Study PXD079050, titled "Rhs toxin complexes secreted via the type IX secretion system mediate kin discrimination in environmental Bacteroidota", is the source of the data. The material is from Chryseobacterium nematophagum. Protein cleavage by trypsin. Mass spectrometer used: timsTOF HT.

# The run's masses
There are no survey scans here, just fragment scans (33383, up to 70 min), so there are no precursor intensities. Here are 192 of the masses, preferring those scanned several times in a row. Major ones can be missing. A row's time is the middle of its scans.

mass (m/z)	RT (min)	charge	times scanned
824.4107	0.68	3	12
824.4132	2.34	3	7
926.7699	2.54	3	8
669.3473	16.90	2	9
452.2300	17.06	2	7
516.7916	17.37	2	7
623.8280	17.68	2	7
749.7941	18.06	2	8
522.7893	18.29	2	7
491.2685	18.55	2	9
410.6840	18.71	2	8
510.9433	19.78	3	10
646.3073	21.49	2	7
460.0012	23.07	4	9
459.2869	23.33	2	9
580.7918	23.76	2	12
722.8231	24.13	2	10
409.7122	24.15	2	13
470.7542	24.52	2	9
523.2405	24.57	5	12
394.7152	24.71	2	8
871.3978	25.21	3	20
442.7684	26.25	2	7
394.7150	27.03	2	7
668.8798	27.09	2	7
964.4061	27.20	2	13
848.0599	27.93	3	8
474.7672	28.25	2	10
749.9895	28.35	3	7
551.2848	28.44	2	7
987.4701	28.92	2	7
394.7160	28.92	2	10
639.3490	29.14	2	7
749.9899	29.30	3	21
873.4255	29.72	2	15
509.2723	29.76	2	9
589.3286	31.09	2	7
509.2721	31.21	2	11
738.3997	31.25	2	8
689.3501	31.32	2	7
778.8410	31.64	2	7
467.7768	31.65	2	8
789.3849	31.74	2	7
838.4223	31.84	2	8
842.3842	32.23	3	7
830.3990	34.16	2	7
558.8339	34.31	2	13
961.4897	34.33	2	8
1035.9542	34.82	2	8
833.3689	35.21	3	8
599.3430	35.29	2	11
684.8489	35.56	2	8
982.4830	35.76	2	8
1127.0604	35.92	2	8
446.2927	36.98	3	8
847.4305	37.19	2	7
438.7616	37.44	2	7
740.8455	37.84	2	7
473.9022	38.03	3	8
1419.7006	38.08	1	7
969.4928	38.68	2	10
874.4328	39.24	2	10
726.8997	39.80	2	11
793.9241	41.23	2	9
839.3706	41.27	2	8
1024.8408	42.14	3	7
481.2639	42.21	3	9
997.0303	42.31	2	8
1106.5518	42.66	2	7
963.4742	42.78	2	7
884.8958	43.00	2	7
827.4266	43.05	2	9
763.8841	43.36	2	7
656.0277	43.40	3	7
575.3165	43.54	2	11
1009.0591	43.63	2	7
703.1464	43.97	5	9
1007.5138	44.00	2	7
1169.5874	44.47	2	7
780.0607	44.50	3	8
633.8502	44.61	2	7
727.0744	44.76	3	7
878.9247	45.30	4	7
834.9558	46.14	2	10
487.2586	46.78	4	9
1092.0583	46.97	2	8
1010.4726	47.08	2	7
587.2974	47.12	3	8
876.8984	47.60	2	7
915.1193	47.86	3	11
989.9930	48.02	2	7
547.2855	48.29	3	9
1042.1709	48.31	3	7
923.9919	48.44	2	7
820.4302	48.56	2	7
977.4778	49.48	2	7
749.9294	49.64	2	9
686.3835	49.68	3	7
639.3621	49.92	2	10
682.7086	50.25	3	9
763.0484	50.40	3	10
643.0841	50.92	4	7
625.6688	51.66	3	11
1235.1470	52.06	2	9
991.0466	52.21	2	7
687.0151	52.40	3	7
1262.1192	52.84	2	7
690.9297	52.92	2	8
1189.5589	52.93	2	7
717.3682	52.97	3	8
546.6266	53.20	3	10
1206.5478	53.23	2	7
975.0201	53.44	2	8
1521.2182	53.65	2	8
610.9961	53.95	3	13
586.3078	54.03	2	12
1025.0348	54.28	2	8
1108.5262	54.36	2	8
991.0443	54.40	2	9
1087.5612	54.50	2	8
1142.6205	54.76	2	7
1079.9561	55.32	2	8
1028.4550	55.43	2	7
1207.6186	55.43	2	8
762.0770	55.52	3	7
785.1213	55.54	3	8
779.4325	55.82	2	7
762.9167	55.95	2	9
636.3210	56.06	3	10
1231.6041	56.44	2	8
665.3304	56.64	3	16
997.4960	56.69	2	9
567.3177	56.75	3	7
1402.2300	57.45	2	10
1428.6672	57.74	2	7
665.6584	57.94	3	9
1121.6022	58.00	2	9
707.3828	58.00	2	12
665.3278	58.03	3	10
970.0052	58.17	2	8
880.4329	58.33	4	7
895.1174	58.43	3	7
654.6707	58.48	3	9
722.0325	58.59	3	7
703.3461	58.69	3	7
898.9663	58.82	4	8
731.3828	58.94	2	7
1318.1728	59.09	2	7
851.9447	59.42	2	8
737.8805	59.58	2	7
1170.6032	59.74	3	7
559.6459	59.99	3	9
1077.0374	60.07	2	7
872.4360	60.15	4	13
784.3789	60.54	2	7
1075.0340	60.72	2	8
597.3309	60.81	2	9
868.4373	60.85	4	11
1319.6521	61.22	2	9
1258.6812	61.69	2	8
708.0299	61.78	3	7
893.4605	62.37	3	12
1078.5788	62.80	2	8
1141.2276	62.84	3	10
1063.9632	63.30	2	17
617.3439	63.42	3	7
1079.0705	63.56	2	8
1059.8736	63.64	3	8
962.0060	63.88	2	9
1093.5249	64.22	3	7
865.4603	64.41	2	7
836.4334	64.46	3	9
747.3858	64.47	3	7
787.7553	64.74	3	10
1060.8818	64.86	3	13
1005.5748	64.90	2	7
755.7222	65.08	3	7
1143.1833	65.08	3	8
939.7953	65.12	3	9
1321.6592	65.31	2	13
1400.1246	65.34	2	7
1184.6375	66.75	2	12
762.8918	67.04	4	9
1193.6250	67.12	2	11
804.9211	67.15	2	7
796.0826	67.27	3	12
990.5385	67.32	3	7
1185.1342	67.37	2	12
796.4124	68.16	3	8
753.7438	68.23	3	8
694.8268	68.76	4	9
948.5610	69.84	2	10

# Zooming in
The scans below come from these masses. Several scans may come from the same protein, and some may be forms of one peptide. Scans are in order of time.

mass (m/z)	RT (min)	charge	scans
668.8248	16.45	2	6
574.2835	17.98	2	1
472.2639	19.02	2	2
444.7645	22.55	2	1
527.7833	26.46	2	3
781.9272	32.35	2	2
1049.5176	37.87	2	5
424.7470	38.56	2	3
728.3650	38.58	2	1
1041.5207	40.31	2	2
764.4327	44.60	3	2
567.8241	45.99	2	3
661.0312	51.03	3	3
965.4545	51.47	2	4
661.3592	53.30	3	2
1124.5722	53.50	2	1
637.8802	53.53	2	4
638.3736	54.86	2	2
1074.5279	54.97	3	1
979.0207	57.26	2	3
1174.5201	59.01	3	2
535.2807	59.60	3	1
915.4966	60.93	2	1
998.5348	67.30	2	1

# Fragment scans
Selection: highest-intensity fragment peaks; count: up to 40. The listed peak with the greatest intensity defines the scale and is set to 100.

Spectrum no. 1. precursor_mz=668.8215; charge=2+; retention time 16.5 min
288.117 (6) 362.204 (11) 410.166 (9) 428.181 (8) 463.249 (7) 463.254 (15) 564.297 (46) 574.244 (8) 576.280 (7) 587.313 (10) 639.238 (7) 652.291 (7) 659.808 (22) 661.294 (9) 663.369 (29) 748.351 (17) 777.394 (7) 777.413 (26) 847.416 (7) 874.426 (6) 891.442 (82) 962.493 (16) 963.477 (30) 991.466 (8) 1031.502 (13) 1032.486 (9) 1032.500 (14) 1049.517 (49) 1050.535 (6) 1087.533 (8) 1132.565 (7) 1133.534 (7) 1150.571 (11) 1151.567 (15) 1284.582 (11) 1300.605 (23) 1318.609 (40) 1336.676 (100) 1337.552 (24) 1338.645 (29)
Peptide call: GETSANNVTTSQK, 99%
Source protein: Porin family protein (D1632_11945, A0A3M7LAN6)
Peak assignments: 288.117 -> b3 | 362.204 -> y3 | 428.181 -> b5-18 | 463.249 -> y4 | 564.297 -> y5 | 659.808 -> prec-18^2 | 663.369 -> y6 | 777.413 -> y7 | 874.426 -> y8-17 | 891.442 -> y8 | 962.493 -> y9 | 1031.502 -> y10-18 | 1032.500 -> y10-17 | 1049.517 -> y10 | 1132.565 -> y11-18 | 1133.534 -> y11-17 | 1150.571 -> y11 | 1151.567 -> y11 isotope

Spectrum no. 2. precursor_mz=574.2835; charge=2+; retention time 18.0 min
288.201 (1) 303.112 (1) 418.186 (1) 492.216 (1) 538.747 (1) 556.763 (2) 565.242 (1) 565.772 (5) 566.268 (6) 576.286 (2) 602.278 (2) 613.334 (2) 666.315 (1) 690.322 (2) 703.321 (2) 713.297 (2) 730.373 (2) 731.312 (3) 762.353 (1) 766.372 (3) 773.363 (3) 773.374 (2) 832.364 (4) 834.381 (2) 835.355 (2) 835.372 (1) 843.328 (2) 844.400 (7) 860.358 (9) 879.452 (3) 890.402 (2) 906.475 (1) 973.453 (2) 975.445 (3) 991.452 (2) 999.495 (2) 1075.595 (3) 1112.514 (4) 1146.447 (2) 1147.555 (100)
Peptide call: RTC[Carbamidomethyl]PSEELR, 99%
Source protein: Zinc metalloprotease (D1632_04510, A0A3M7LD45)
Peak assignments: 288.201 -> y2 | 418.186 -> b3 | 565.772 -> prec-17^2 | 566.268 -> prec-17^2 isotope | 602.278 -> b5 | 703.321 -> a6 | 713.297 -> b6-18 | 730.373 -> y6 | 731.312 -> b6 | 832.364 -> a7 | 843.328 -> b7-17 | 860.358 -> b7 | 890.402 -> y7 | 973.453 -> b8 | 991.452 -> y8 | 1147.555 -> prec

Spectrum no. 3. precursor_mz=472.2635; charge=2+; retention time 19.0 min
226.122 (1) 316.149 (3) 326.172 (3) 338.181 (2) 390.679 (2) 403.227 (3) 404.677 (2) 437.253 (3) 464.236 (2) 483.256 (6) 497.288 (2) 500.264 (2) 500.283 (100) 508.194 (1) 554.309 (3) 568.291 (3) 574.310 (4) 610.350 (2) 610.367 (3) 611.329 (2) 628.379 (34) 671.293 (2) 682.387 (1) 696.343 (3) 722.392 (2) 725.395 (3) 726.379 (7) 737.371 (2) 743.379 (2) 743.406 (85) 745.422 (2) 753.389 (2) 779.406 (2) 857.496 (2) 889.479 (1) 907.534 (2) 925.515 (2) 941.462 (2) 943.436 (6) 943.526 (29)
Peptide call: SIDKPIDR, 99%
Source protein: 3-hydroxyacyl-CoA dehydrogenase/enoyl-CoA hydratase family protein (D1632_10440, A0A3M7LD80)
Peak assignments: 316.149 -> b3 | 326.172 -> int. PID | 403.227 -> y3 | 483.256 -> y4-17 | 500.283 -> y4 | 610.367 -> y5-18 | 628.379 -> y5 | 725.395 -> y6-18 | 726.379 -> y6-17 | 743.406 -> y6 | 943.526 -> prec

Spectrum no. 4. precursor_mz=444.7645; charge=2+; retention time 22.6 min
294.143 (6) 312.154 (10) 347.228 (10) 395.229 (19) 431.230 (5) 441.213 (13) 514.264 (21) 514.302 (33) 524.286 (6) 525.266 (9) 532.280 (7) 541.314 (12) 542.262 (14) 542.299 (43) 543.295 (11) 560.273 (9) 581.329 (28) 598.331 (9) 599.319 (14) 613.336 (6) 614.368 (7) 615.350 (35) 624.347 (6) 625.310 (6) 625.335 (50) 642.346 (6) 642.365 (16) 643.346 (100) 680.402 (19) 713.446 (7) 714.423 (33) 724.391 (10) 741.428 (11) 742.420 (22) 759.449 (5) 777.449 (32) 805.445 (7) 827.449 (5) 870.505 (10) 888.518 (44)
Peptide call: not identified

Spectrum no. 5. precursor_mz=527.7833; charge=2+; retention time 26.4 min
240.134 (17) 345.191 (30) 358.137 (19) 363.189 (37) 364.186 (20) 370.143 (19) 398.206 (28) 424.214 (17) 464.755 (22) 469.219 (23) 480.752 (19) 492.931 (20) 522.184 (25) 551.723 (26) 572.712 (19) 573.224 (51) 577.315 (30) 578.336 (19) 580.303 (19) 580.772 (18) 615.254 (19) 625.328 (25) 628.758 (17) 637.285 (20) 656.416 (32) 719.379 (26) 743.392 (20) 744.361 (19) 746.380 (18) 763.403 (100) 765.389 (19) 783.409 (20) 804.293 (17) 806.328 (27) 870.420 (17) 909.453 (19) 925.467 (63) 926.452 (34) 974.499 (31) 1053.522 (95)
Peptide call: KYWTLSEK, 99%
Source protein: Porin family protein (D1632_11945, A0A3M7LAN6)
Peak assignments: 363.189 -> y3 | 577.315 -> y5 | 746.380 -> y6-17 | 763.403 -> y6 | 909.453 -> y7-17 | 926.452 -> y7

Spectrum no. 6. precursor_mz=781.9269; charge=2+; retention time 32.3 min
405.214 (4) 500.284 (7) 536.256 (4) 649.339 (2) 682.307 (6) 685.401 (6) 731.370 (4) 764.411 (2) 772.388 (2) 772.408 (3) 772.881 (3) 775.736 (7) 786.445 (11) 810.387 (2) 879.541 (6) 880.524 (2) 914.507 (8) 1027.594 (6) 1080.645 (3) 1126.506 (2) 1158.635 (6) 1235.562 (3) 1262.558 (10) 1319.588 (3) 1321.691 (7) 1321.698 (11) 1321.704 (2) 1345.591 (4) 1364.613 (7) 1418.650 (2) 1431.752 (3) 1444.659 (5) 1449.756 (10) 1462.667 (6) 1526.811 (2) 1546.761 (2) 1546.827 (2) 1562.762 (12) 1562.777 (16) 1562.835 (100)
Peptide call: IQYMLQTGKPLRN[Deamidated], 95%
Source protein: 3-hydroxyacyl-CoA dehydrogenase/enoyl-CoA hydratase family protein (D1632_10440, A0A3M7LD80)
Peak assignments: 405.214 -> b3 | 500.284 -> y4 | 536.256 -> b4 | 649.339 -> b5 | 685.401 -> y6 | 786.445 -> y7 | 914.507 -> y8 | 1027.594 -> y9 | 1158.635 -> y10 | 1321.691 -> y11 | 1431.752 -> y12-18 | 1449.756 -> y12 | 1562.835 -> prec

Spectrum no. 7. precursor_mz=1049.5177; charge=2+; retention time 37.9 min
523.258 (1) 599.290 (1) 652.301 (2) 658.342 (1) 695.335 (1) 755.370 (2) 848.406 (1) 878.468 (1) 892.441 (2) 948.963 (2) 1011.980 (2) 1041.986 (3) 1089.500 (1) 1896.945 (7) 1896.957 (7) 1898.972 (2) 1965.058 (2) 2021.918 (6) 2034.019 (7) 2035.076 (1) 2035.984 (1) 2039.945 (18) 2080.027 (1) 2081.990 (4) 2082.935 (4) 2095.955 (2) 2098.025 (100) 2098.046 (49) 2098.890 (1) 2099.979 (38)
Peptide call: SNPELMQKYELLEM[Oxidation]QTK, 90%
Source protein: Zinc metalloprotease (D1632_04510, A0A3M7LD45)
Peak assignments: 523.258 -> y4 | 652.301 -> y5 | 878.468 -> y7 | 948.963 -> y15^2 | 1896.945 -> y15 | 2098.025 -> prec

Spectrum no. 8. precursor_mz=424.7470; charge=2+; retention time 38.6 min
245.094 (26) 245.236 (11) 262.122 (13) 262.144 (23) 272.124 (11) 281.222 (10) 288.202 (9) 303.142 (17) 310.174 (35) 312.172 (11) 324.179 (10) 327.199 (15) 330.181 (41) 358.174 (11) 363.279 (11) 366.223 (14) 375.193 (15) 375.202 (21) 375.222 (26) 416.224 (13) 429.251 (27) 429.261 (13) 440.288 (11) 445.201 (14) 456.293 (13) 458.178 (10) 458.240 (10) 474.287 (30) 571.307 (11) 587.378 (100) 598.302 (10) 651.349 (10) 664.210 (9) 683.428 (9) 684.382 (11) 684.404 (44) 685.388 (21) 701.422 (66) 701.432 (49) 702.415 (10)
Peptide call: FNLDVLK, 85%
Source protein: Tetratricopeptide repeat protein (D1632_15140, A0A3M7L804)
Peak assignments: 245.094 -> b2-17 | 262.122 -> b2 | 358.174 -> b3-17 | 375.202 -> b3 | 474.287 -> y4 | 587.378 -> y5 | 684.382 -> b6-18 | 701.422 -> y6

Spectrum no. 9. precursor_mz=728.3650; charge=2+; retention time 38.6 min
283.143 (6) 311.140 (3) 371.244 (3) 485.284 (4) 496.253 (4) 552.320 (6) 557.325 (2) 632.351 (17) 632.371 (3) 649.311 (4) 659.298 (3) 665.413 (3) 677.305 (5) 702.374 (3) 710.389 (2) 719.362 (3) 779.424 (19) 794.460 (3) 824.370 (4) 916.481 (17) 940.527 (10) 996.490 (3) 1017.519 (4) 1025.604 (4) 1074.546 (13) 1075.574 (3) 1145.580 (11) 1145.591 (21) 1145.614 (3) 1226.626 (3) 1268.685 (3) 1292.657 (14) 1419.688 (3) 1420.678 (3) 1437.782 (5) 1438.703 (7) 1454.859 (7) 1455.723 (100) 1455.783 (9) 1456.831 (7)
Peptide call: YFAGTHFFNPVR, 99%
Source protein: 3-hydroxyacyl-CoA dehydrogenase/enoyl-CoA hydratase family protein (D1632_10440, A0A3M7LD80)
Peak assignments: 283.143 -> a2 | 311.140 -> b2 | 371.244 -> y3 | 485.284 -> y4 | 632.351 -> y5 | 649.311 -> a6 | 659.298 -> b6-18 | 677.305 -> b6 | 719.362 -> prec-18^2 | 779.424 -> y6 | 824.370 -> b7 | 916.481 -> y7 | 1017.519 -> y8 | 1074.546 -> y9 | 1145.580 -> y10 | 1292.657 -> y11 | 1455.723 -> prec

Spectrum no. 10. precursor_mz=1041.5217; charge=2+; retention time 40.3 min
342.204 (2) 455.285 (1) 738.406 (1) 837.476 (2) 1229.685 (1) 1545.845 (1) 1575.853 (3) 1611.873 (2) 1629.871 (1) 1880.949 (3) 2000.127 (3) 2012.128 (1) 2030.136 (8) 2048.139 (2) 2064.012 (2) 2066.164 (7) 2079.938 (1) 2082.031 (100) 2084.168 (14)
Peptide call: SNPELMQKYELLEMQTK, 60%
Source protein: Zinc metalloprotease (D1632_04510, A0A3M7LD45), if the peptide is right
Peak assignments: 1880.949 -> y15 | 2082.031 -> prec

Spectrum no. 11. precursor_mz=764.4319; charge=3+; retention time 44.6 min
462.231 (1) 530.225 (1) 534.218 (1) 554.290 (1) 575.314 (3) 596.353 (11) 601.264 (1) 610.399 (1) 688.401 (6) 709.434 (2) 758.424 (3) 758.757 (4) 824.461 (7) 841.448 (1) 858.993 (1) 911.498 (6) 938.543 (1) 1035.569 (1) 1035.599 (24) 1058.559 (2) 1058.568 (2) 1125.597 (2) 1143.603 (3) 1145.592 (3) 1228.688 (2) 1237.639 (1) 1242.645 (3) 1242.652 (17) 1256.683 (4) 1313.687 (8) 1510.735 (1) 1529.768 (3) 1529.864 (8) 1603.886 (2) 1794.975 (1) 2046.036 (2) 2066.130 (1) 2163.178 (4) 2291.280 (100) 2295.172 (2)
Peptide call: KPGTLISSNTSGIPIHLLTEGR, 90%
Source protein: 3-hydroxyacyl-CoA dehydrogenase/enoyl-CoA hydratase family protein (D1632_10440, A0A3M7LD80)
Peak assignments: 462.231 -> y4 | 575.314 -> y5 | 610.399 -> b6 | 688.401 -> y6 | 758.424 -> prec-18^3 | 758.757 -> prec-17^3 | 841.448 -> y16^2 | 858.993 -> b17^2 | 938.543 -> y8 | 1035.599 -> y9 | 1125.597 -> b12-18 | 1143.603 -> b12 | 1228.688 -> a13 | 1256.683 -> b13 | 1603.886 -> b16 | 1794.975 -> y17 | 2066.130 -> y20 | 2163.178 -> y21 | 2291.280 -> prec

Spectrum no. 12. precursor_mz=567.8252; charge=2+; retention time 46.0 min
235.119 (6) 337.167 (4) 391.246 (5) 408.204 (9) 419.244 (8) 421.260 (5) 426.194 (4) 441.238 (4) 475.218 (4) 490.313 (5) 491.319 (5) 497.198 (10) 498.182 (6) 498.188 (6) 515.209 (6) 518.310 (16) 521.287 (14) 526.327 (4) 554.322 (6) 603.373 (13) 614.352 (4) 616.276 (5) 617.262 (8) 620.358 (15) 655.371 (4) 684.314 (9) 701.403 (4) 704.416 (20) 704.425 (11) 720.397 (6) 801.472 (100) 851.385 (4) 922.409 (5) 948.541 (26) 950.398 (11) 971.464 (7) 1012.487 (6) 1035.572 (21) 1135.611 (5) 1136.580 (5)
Peptide call: VSFPTLELTK, 99%
Source protein: 3-hydroxyacyl-CoA dehydrogenase/enoyl-CoA hydratase family protein (D1632_10440, A0A3M7LD80)
Peak assignments: 554.322 -> int. PTLEL | 603.373 -> y5 | 655.371 -> int. PTLELT | 704.416 -> y6 | 801.472 -> y7 | 948.541 -> y8 | 1035.572 -> y9

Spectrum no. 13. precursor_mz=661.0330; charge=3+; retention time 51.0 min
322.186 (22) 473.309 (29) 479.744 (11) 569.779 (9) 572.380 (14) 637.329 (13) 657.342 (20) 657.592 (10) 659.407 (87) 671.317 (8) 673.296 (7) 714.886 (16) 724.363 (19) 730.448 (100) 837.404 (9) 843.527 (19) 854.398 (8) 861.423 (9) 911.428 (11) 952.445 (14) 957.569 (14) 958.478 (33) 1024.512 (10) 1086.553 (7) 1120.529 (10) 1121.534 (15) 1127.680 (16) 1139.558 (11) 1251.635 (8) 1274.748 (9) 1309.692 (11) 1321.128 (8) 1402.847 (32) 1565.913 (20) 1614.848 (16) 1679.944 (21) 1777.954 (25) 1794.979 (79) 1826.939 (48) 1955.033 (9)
Peptide call: SVDNYKFGLNLASVGLGVK, 99%
Source protein: Porin family protein (D1632_11945, A0A3M7LAN6)
Peak assignments: 473.309 -> y5 | 569.779 -> b10^2 | 572.380 -> y6 | 659.407 -> y7 | 730.448 -> y8 | 843.527 -> y9 | 854.398 -> b7 | 911.428 -> b8 | 957.569 -> y10 | 1024.512 -> b9 | 1120.529 -> b10-18 | 1121.534 -> b10-17 | 1127.680 -> y12 | 1251.635 -> b11 | 1274.748 -> y13 | 1402.847 -> y14 | 1565.913 -> y15 | 1679.944 -> y16 | 1777.954 -> y17-17 | 1794.979 -> y17

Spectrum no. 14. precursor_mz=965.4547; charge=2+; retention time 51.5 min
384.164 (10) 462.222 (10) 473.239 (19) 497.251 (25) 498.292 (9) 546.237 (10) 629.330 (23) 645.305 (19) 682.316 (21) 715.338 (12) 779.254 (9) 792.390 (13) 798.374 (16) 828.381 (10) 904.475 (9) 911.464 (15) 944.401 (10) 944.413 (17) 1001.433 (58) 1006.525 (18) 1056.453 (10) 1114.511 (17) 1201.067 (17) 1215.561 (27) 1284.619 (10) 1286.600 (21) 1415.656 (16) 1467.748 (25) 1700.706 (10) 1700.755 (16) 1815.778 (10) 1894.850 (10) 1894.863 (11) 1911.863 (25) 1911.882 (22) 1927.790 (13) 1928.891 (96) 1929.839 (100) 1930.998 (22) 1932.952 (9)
Peptide call: NWTIEATIGDFGYNNSK, 99%
Source protein: Porin family protein (D1632_11945, A0A3M7LAN6)
Peak assignments: 384.164 -> b3-18 | 462.222 -> y4 | 497.251 -> b4-18 | 682.316 -> y6 | 715.338 -> b6 | 798.374 -> b7-18 | 911.464 -> b8-18 | 944.413 -> y8 | 1001.433 -> y9 | 1114.511 -> y10 | 1215.561 -> y11 | 1286.600 -> y12 | 1415.656 -> y13

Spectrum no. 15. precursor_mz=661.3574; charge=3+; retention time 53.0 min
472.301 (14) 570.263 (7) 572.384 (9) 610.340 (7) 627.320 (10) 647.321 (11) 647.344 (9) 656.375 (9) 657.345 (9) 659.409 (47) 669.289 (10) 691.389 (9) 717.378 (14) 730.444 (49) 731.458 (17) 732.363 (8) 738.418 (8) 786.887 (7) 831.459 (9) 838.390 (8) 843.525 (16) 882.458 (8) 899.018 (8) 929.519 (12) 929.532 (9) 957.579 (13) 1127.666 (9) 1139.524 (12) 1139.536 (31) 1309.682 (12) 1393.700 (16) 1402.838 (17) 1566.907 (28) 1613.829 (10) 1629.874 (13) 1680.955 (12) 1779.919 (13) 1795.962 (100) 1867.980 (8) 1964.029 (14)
Relative to scan 13, the neutral mass is about 0.97 Da heavier. Recurring here: scan 13's y6, y7, y8, y9, y10, y12 and y14. Moved by the same mass, divided by the ion's charge: that scan's b10^2 to 570.263, y17 to 1795.962.
Peptide call: SVDN[Deamidated]YKFGLNLASVGLGVK, 85%
Source protein: Porin family protein (D1632_11945, A0A3M7LAN6)
Peak assignments: 570.263 -> b10^2 | 572.384 -> y6 | 659.409 -> y7 | 730.444 -> y8 | 843.525 -> y9 | 957.579 -> y10 | 1127.666 -> y12 | 1139.536 -> b10 | 1402.838 -> y14 | 1680.955 -> y16 | 1795.962 -> y17

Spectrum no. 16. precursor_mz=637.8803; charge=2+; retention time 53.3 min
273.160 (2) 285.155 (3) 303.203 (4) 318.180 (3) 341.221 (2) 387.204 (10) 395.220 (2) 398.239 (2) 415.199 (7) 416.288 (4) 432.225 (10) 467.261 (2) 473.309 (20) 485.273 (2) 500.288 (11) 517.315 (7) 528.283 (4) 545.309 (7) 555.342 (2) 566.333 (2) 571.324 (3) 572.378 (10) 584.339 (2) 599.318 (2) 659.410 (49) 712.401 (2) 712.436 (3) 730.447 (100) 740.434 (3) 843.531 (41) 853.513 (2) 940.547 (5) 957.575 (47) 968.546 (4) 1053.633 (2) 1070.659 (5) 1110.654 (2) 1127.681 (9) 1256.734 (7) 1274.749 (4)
Compared with scan 13, the neutral mass is about 706.33 Da lighter. Shared peaks include that scan's y5, y6, y7, y8, y9, y10 and y12. Moved by the same mass: scan 13's b9 to 318.180 (b3 here), b11 to 545.309 (b5 here).
Peptide call: FGLNLASVGLGVK, 99%
Source protein: Porin family protein (D1632_11945, A0A3M7LAN6)
Peak assignments: 285.155 -> int. GLN | 303.203 -> y3 | 318.180 -> b3 | 341.221 -> int. LNL | 398.239 -> int. GLNL | 415.199 -> b4-17 | 416.288 -> y4 | 432.225 -> b4 | 473.309 -> y5 | 517.315 -> a5 | 528.283 -> b5-17 | 545.309 -> b5 | 572.378 -> y6 | 599.318 -> b6-17 | 659.410 -> y7 | 712.436 -> y8-18 | 730.447 -> y8 | 843.531 -> y9 | 940.547 -> y10-17 | 957.575 -> y10 | 1053.633 -> y11-17 | 1070.659 -> y11 | 1110.654 -> y12-17 | 1127.681 -> y12 | 1274.749 -> prec

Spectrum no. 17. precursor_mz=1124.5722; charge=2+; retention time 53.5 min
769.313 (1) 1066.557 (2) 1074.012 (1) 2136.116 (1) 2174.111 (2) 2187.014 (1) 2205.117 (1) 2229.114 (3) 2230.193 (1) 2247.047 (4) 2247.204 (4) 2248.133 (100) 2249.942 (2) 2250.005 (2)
Peptide call: TN[Deamidated]FNSFGVSVKPGLDYFLNK, 30%; else TNFN[Deamidated]SFGVSVKPGLDYFLNK, 25%
Source protein: Porin family protein (D1632_11945, A0A3M7LAN6), if the peptide is right
Peak assignments (best match): 769.313 -> b7 | 1066.557 -> y9 | 2248.133 -> prec

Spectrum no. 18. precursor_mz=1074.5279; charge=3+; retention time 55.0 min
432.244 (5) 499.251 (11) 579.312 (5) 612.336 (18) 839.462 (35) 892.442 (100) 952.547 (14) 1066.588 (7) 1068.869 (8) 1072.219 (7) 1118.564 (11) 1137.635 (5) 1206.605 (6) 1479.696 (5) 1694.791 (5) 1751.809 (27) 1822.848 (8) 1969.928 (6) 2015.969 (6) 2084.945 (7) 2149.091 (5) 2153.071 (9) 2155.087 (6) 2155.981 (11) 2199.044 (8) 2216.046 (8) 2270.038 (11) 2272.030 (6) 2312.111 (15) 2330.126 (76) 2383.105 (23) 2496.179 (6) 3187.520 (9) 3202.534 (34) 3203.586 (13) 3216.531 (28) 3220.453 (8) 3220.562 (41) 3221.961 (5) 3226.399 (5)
Peptide call: IEQQINILNADFAGTNSDASNIPSEFDAVK, 99%
Source protein: Zinc metalloprotease (D1632_04510, A0A3M7LD45)
Peak assignments: 432.244 -> y4 | 499.251 -> b4 | 579.312 -> y5 | 612.336 -> b5 | 839.462 -> b7 | 892.442 -> y8 | 952.547 -> b8 | 1066.588 -> b9 | 1137.635 -> b10 | 1206.605 -> y11 | 1479.696 -> y14 | 1694.791 -> y16 | 1751.809 -> y17 | 1822.848 -> y18 | 1969.928 -> y19 | 2015.969 -> b19 | 2084.945 -> y20 | 2155.981 -> y21 | 2199.044 -> b21-18 | 2270.038 -> y22 | 2312.111 -> b22-18 | 2330.126 -> b22 | 2383.105 -> y23 | 2496.179 -> y24

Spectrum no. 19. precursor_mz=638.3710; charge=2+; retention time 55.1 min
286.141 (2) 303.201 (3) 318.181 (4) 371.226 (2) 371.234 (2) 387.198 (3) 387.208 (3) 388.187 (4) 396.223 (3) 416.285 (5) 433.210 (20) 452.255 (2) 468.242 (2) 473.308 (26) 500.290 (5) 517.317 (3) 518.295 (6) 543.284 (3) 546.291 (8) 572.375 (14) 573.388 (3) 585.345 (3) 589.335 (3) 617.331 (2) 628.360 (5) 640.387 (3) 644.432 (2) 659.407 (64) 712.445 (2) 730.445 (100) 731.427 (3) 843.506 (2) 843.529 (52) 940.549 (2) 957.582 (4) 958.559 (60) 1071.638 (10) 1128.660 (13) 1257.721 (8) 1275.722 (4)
Against scan 16, this peptide measures about 0.98 Da heavier. Shared peaks include scan 16's b3, y3, y4, y5, y6, y7, y8 and y9. Shifted by that mass: that scan's b4 to 433.210, b5 to 546.291, y10 to 958.559, y11 to 1071.638, y12 to 1128.660.
Peptide call: FGLN[Deamidated]LASVGLGVK, 99%
Source protein: Porin family protein (D1632_11945, A0A3M7LAN6)
Peak assignments: 286.141 -> int. GLN[Deamidated] | 303.201 -> y3 | 318.181 -> b3 | 371.226 -> int. LASV | 416.285 -> y4 | 433.210 -> b4 | 473.308 -> y5 | 518.295 -> a5 | 546.291 -> b5 | 572.375 -> y6 | 589.335 -> a6 | 617.331 -> b6 | 659.407 -> y7 | 730.445 -> y8 | 843.529 -> y9 | 940.549 -> y10-18 | 958.559 -> y10 | 1071.638 -> y11 | 1128.660 -> y12 | 1275.722 -> prec

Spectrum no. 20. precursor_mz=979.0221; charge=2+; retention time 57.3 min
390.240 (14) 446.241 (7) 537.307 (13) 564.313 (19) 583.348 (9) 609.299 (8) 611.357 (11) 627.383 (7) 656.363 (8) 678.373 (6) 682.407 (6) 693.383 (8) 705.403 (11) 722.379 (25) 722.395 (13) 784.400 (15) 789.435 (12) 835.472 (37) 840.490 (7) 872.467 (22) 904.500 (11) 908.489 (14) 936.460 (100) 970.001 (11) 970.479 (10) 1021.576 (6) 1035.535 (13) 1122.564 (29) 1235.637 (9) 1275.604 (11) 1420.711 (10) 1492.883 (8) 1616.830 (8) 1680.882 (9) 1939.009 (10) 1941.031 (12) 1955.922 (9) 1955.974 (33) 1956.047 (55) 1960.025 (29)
Peptide call: LYIFGQLSVPM[Oxidation]QFGNVK, 99%
Source protein: Porin family protein (D1632_11945, A0A3M7LAN6)
Peak assignments: 390.240 -> b3 | 446.241 -> int. IFGQ | 537.307 -> b4 | 564.313 -> y5 | 722.395 -> b6 | 784.400 -> y14^2 | 835.472 -> b7 | 872.467 -> y8-64 | 904.500 -> b8-18 | 936.460 -> y8 | 970.001 -> prec-18^2 | 1021.576 -> b9 | 1035.535 -> y9 | 1122.564 -> y10 | 1235.637 -> y11 | 1420.711 -> y13 | 1680.882 -> y15

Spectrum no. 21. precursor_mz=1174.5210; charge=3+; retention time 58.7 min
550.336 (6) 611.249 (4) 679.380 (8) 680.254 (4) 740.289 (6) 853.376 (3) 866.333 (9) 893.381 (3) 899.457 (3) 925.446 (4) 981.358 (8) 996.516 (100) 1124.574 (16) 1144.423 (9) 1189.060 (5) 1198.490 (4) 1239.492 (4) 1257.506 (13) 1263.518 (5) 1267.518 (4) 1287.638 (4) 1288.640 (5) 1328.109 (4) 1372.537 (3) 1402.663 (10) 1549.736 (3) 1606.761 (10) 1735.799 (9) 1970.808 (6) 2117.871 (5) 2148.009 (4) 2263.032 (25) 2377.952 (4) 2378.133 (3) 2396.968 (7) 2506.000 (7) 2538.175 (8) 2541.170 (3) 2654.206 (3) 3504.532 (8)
Peptide call: unknown
Several fragments fit a peptide of similar m/z: ESFSNDWDYIDNGQIEGFDYQPGYEYVLR, 3+, precursor 1173.85. Ions: 550.336 -> y4 | 679.380 -> y5 | 680.254 -> b6 | 866.333 -> b7 | 899.457 -> y7 | 981.358 -> b8 | 996.516 -> y8 | 1124.574 -> y9 | 1144.423 -> b9 | 1257.506 -> b10 | 1287.638 -> y10 | 1372.537 -> b11 | 1402.663 -> y11 | 1549.736 -> y12 | 1606.761 -> y13 | 1735.799 -> y14 | 1970.808 -> b17 | 2117.871 -> b18 | 2148.009 -> y18 | 2263.032 -> y19 | 2654.206 -> y22

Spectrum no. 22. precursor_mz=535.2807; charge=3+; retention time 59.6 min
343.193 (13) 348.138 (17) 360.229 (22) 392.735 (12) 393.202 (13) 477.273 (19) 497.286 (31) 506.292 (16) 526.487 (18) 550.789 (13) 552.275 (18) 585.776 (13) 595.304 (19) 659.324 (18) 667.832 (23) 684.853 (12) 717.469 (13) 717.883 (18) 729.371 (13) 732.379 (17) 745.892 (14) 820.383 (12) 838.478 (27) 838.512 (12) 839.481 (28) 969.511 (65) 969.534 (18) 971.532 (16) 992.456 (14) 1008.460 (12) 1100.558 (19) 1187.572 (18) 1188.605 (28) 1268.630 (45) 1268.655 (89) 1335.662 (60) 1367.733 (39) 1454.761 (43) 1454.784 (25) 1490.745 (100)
Peptide call: IGVFSMMDLLHNVK, 99%
Source protein: 3-hydroxyacyl-CoA dehydrogenase/enoyl-CoA hydratase family protein (D1632_10440, A0A3M7LD80)
Peak assignments: 343.193 -> y3-17 | 360.229 -> y3 | 497.286 -> y4 | 550.789 -> y9^2 | 585.776 -> y10-17^2 | 659.324 -> y11-17^2 | 667.832 -> y11^2 | 729.371 -> b13^2 | 745.892 -> y13^2 | 838.478 -> y7 | 839.481 -> y7 isotope | 969.511 -> y8 | 1100.558 -> y9 | 1187.572 -> y10 | 1490.745 -> y13

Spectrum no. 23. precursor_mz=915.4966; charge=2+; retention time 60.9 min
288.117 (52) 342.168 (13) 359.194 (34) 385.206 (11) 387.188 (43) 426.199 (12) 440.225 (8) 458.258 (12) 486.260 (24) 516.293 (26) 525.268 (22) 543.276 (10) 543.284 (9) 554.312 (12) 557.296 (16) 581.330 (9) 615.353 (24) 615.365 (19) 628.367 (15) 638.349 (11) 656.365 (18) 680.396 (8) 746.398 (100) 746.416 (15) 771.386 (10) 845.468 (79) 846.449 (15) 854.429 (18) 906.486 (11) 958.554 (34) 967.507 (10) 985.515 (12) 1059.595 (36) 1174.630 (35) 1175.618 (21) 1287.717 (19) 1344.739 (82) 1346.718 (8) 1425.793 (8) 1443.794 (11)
Peptide call: TADVVGLDTLVMVANGVR, 99%
Source protein: 3-hydroxyacyl-CoA dehydrogenase/enoyl-CoA hydratase family protein (D1632_10440, A0A3M7LD80)
Peak assignments: 288.117 -> b3 | 359.194 -> a4 | 385.206 -> int. ADVV | 387.188 -> b4 | 486.260 -> b5 | 516.293 -> y5 | 525.268 -> b6-18 | 543.276 -> b6 | 615.353 -> y6 | 628.367 -> a7 | 638.349 -> b7-18 | 656.365 -> b7 | 746.398 -> y7 | 771.386 -> b8 | 845.468 -> y8 | 854.429 -> b9-18 | 906.486 -> prec-18^2 | 958.554 -> y9 | 967.507 -> b10-18 | 985.515 -> b10 | 1059.595 -> y10 | 1174.630 -> y11 | 1287.717 -> y12 | 1344.739 -> y13 | 1425.793 -> y14-18 | 1443.794 -> y14

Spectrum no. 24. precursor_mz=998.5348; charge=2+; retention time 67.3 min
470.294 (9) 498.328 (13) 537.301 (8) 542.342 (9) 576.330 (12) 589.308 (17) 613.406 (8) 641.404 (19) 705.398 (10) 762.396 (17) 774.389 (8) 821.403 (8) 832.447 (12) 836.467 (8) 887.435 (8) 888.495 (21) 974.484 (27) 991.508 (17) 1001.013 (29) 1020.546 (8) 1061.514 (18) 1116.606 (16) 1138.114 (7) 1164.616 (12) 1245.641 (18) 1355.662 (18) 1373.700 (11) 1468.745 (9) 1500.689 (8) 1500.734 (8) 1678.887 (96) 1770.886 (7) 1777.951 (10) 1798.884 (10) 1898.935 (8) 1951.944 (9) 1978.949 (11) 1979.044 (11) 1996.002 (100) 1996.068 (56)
Peptide call: FAVPLIFFSPNPEYNLK, 90%
Source protein: Alkaline phosphatase family protein (D1631_06535, A0A3M7TE79)
Peak assignments: 537.301 -> y4 | 613.406 -> a6 | 641.404 -> b6 | 705.398 -> int. PLIFFS | 974.484 -> y8 | 1061.514 -> y9 | 1355.662 -> y11 | 1468.745 -> y12 | 1678.887 -> y14 | 1777.951 -> y15 | 1996.068 -> prec

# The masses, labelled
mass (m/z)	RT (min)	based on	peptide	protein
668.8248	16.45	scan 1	GETSANNVTTSQK	Porin family protein (A0A3M7LAN6)
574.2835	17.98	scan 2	RTC[Carbamidomethyl]PSEELR	Zinc metalloprotease (A0A3M7LD45)
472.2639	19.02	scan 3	SIDKPIDR	3-hydroxyacyl-CoA dehydrogenase/enoyl-CoA hydratase family protein (A0A3M7LD80)
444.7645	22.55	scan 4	unlabelled	-
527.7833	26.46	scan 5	KYWTLSEK	Porin family protein (A0A3M7LAN6)
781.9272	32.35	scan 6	IQYMLQTGKPLRN[Deamidated]	3-hydroxyacyl-CoA dehydrogenase/enoyl-CoA hydratase family protein (A0A3M7LD80)
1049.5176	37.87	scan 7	SNPELMQKYELLEM[Oxidation]QTK	Zinc metalloprotease (A0A3M7LD45)
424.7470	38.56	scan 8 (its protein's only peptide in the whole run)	FNLDVLK	Tetratricopeptide repeat protein (A0A3M7L804) (rests on one peptide)
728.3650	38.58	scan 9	YFAGTHFFNPVR	3-hydroxyacyl-CoA dehydrogenase/enoyl-CoA hydratase family protein (A0A3M7LD80)
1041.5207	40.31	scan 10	SNPELMQKYELLEMQTK (uncertain)	Zinc metalloprotease (A0A3M7LD45), if the peptide is right
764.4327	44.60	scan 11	KPGTLISSNTSGIPIHLLTEGR	3-hydroxyacyl-CoA dehydrogenase/enoyl-CoA hydratase family protein (A0A3M7LD80)
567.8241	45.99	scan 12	VSFPTLELTK	3-hydroxyacyl-CoA dehydrogenase/enoyl-CoA hydratase family protein (A0A3M7LD80)
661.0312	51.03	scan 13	SVDNYKFGLNLASVGLGVK	Porin family protein (A0A3M7LAN6)
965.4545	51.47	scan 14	NWTIEATIGDFGYNNSK	Porin family protein (A0A3M7LAN6)
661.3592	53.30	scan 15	SVDN[Deamidated]YKFGLNLASVGLGVK	Porin family protein (A0A3M7LAN6)
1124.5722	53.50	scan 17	TN[Deamidated]FNSFGVSVKPGLDYFLNK (only a guess)	Porin family protein (A0A3M7LAN6), if the peptide is right
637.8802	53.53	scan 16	FGLNLASVGLGVK	Porin family protein (A0A3M7LAN6)
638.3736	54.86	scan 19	FGLN[Deamidated]LASVGLGVK	Porin family protein (A0A3M7LAN6)
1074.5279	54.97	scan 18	IEQQINILNADFAGTNSDASNIPSEFDAVK	Zinc metalloprotease (A0A3M7LD45)
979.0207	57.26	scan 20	LYIFGQLSVPM[Oxidation]QFGNVK	Porin family protein (A0A3M7LAN6)
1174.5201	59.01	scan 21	unlabelled	-
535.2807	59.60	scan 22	IGVFSMMDLLHNVK	3-hydroxyacyl-CoA dehydrogenase/enoyl-CoA hydratase family protein (A0A3M7LD80)
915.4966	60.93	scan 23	TADVVGLDTLVMVANGVR	3-hydroxyacyl-CoA dehydrogenase/enoyl-CoA hydratase family protein (A0A3M7LD80)
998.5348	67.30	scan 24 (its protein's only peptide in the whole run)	FAVPLIFFSPNPEYNLK	Alkaline phosphatase family protein (A0A3M7TE79) (rests on one peptide)

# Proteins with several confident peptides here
- Scans 1, 5, 13, 14, 15, 16, 19 and 20: 6 peptides of Porin family protein (D1632_11945, A0A3M7LAN6). These scans cover residues 99-136, 157-173 and 179-197 of its 202 residues. Scan 17 may belong here too.
- Scans 2, 7 and 18: 3 peptides of Zinc metalloprotease (D1632_04510, A0A3M7LD45). These scans cover residues 42-50, 56-72 and 111-140 of its 330 residues. Scan 10 may belong here too.
- Scans 3, 6, 9, 11, 12, 22 and 23: 7 peptides of 3-hydroxyacyl-CoA dehydrogenase/enoyl-CoA hydratase family protein (D1632_10440, A0A3M7LD80). These scans cover residues 127-148, 155-166, 213-226, 253-270, 335-352 and 789-801 of its 801 residues.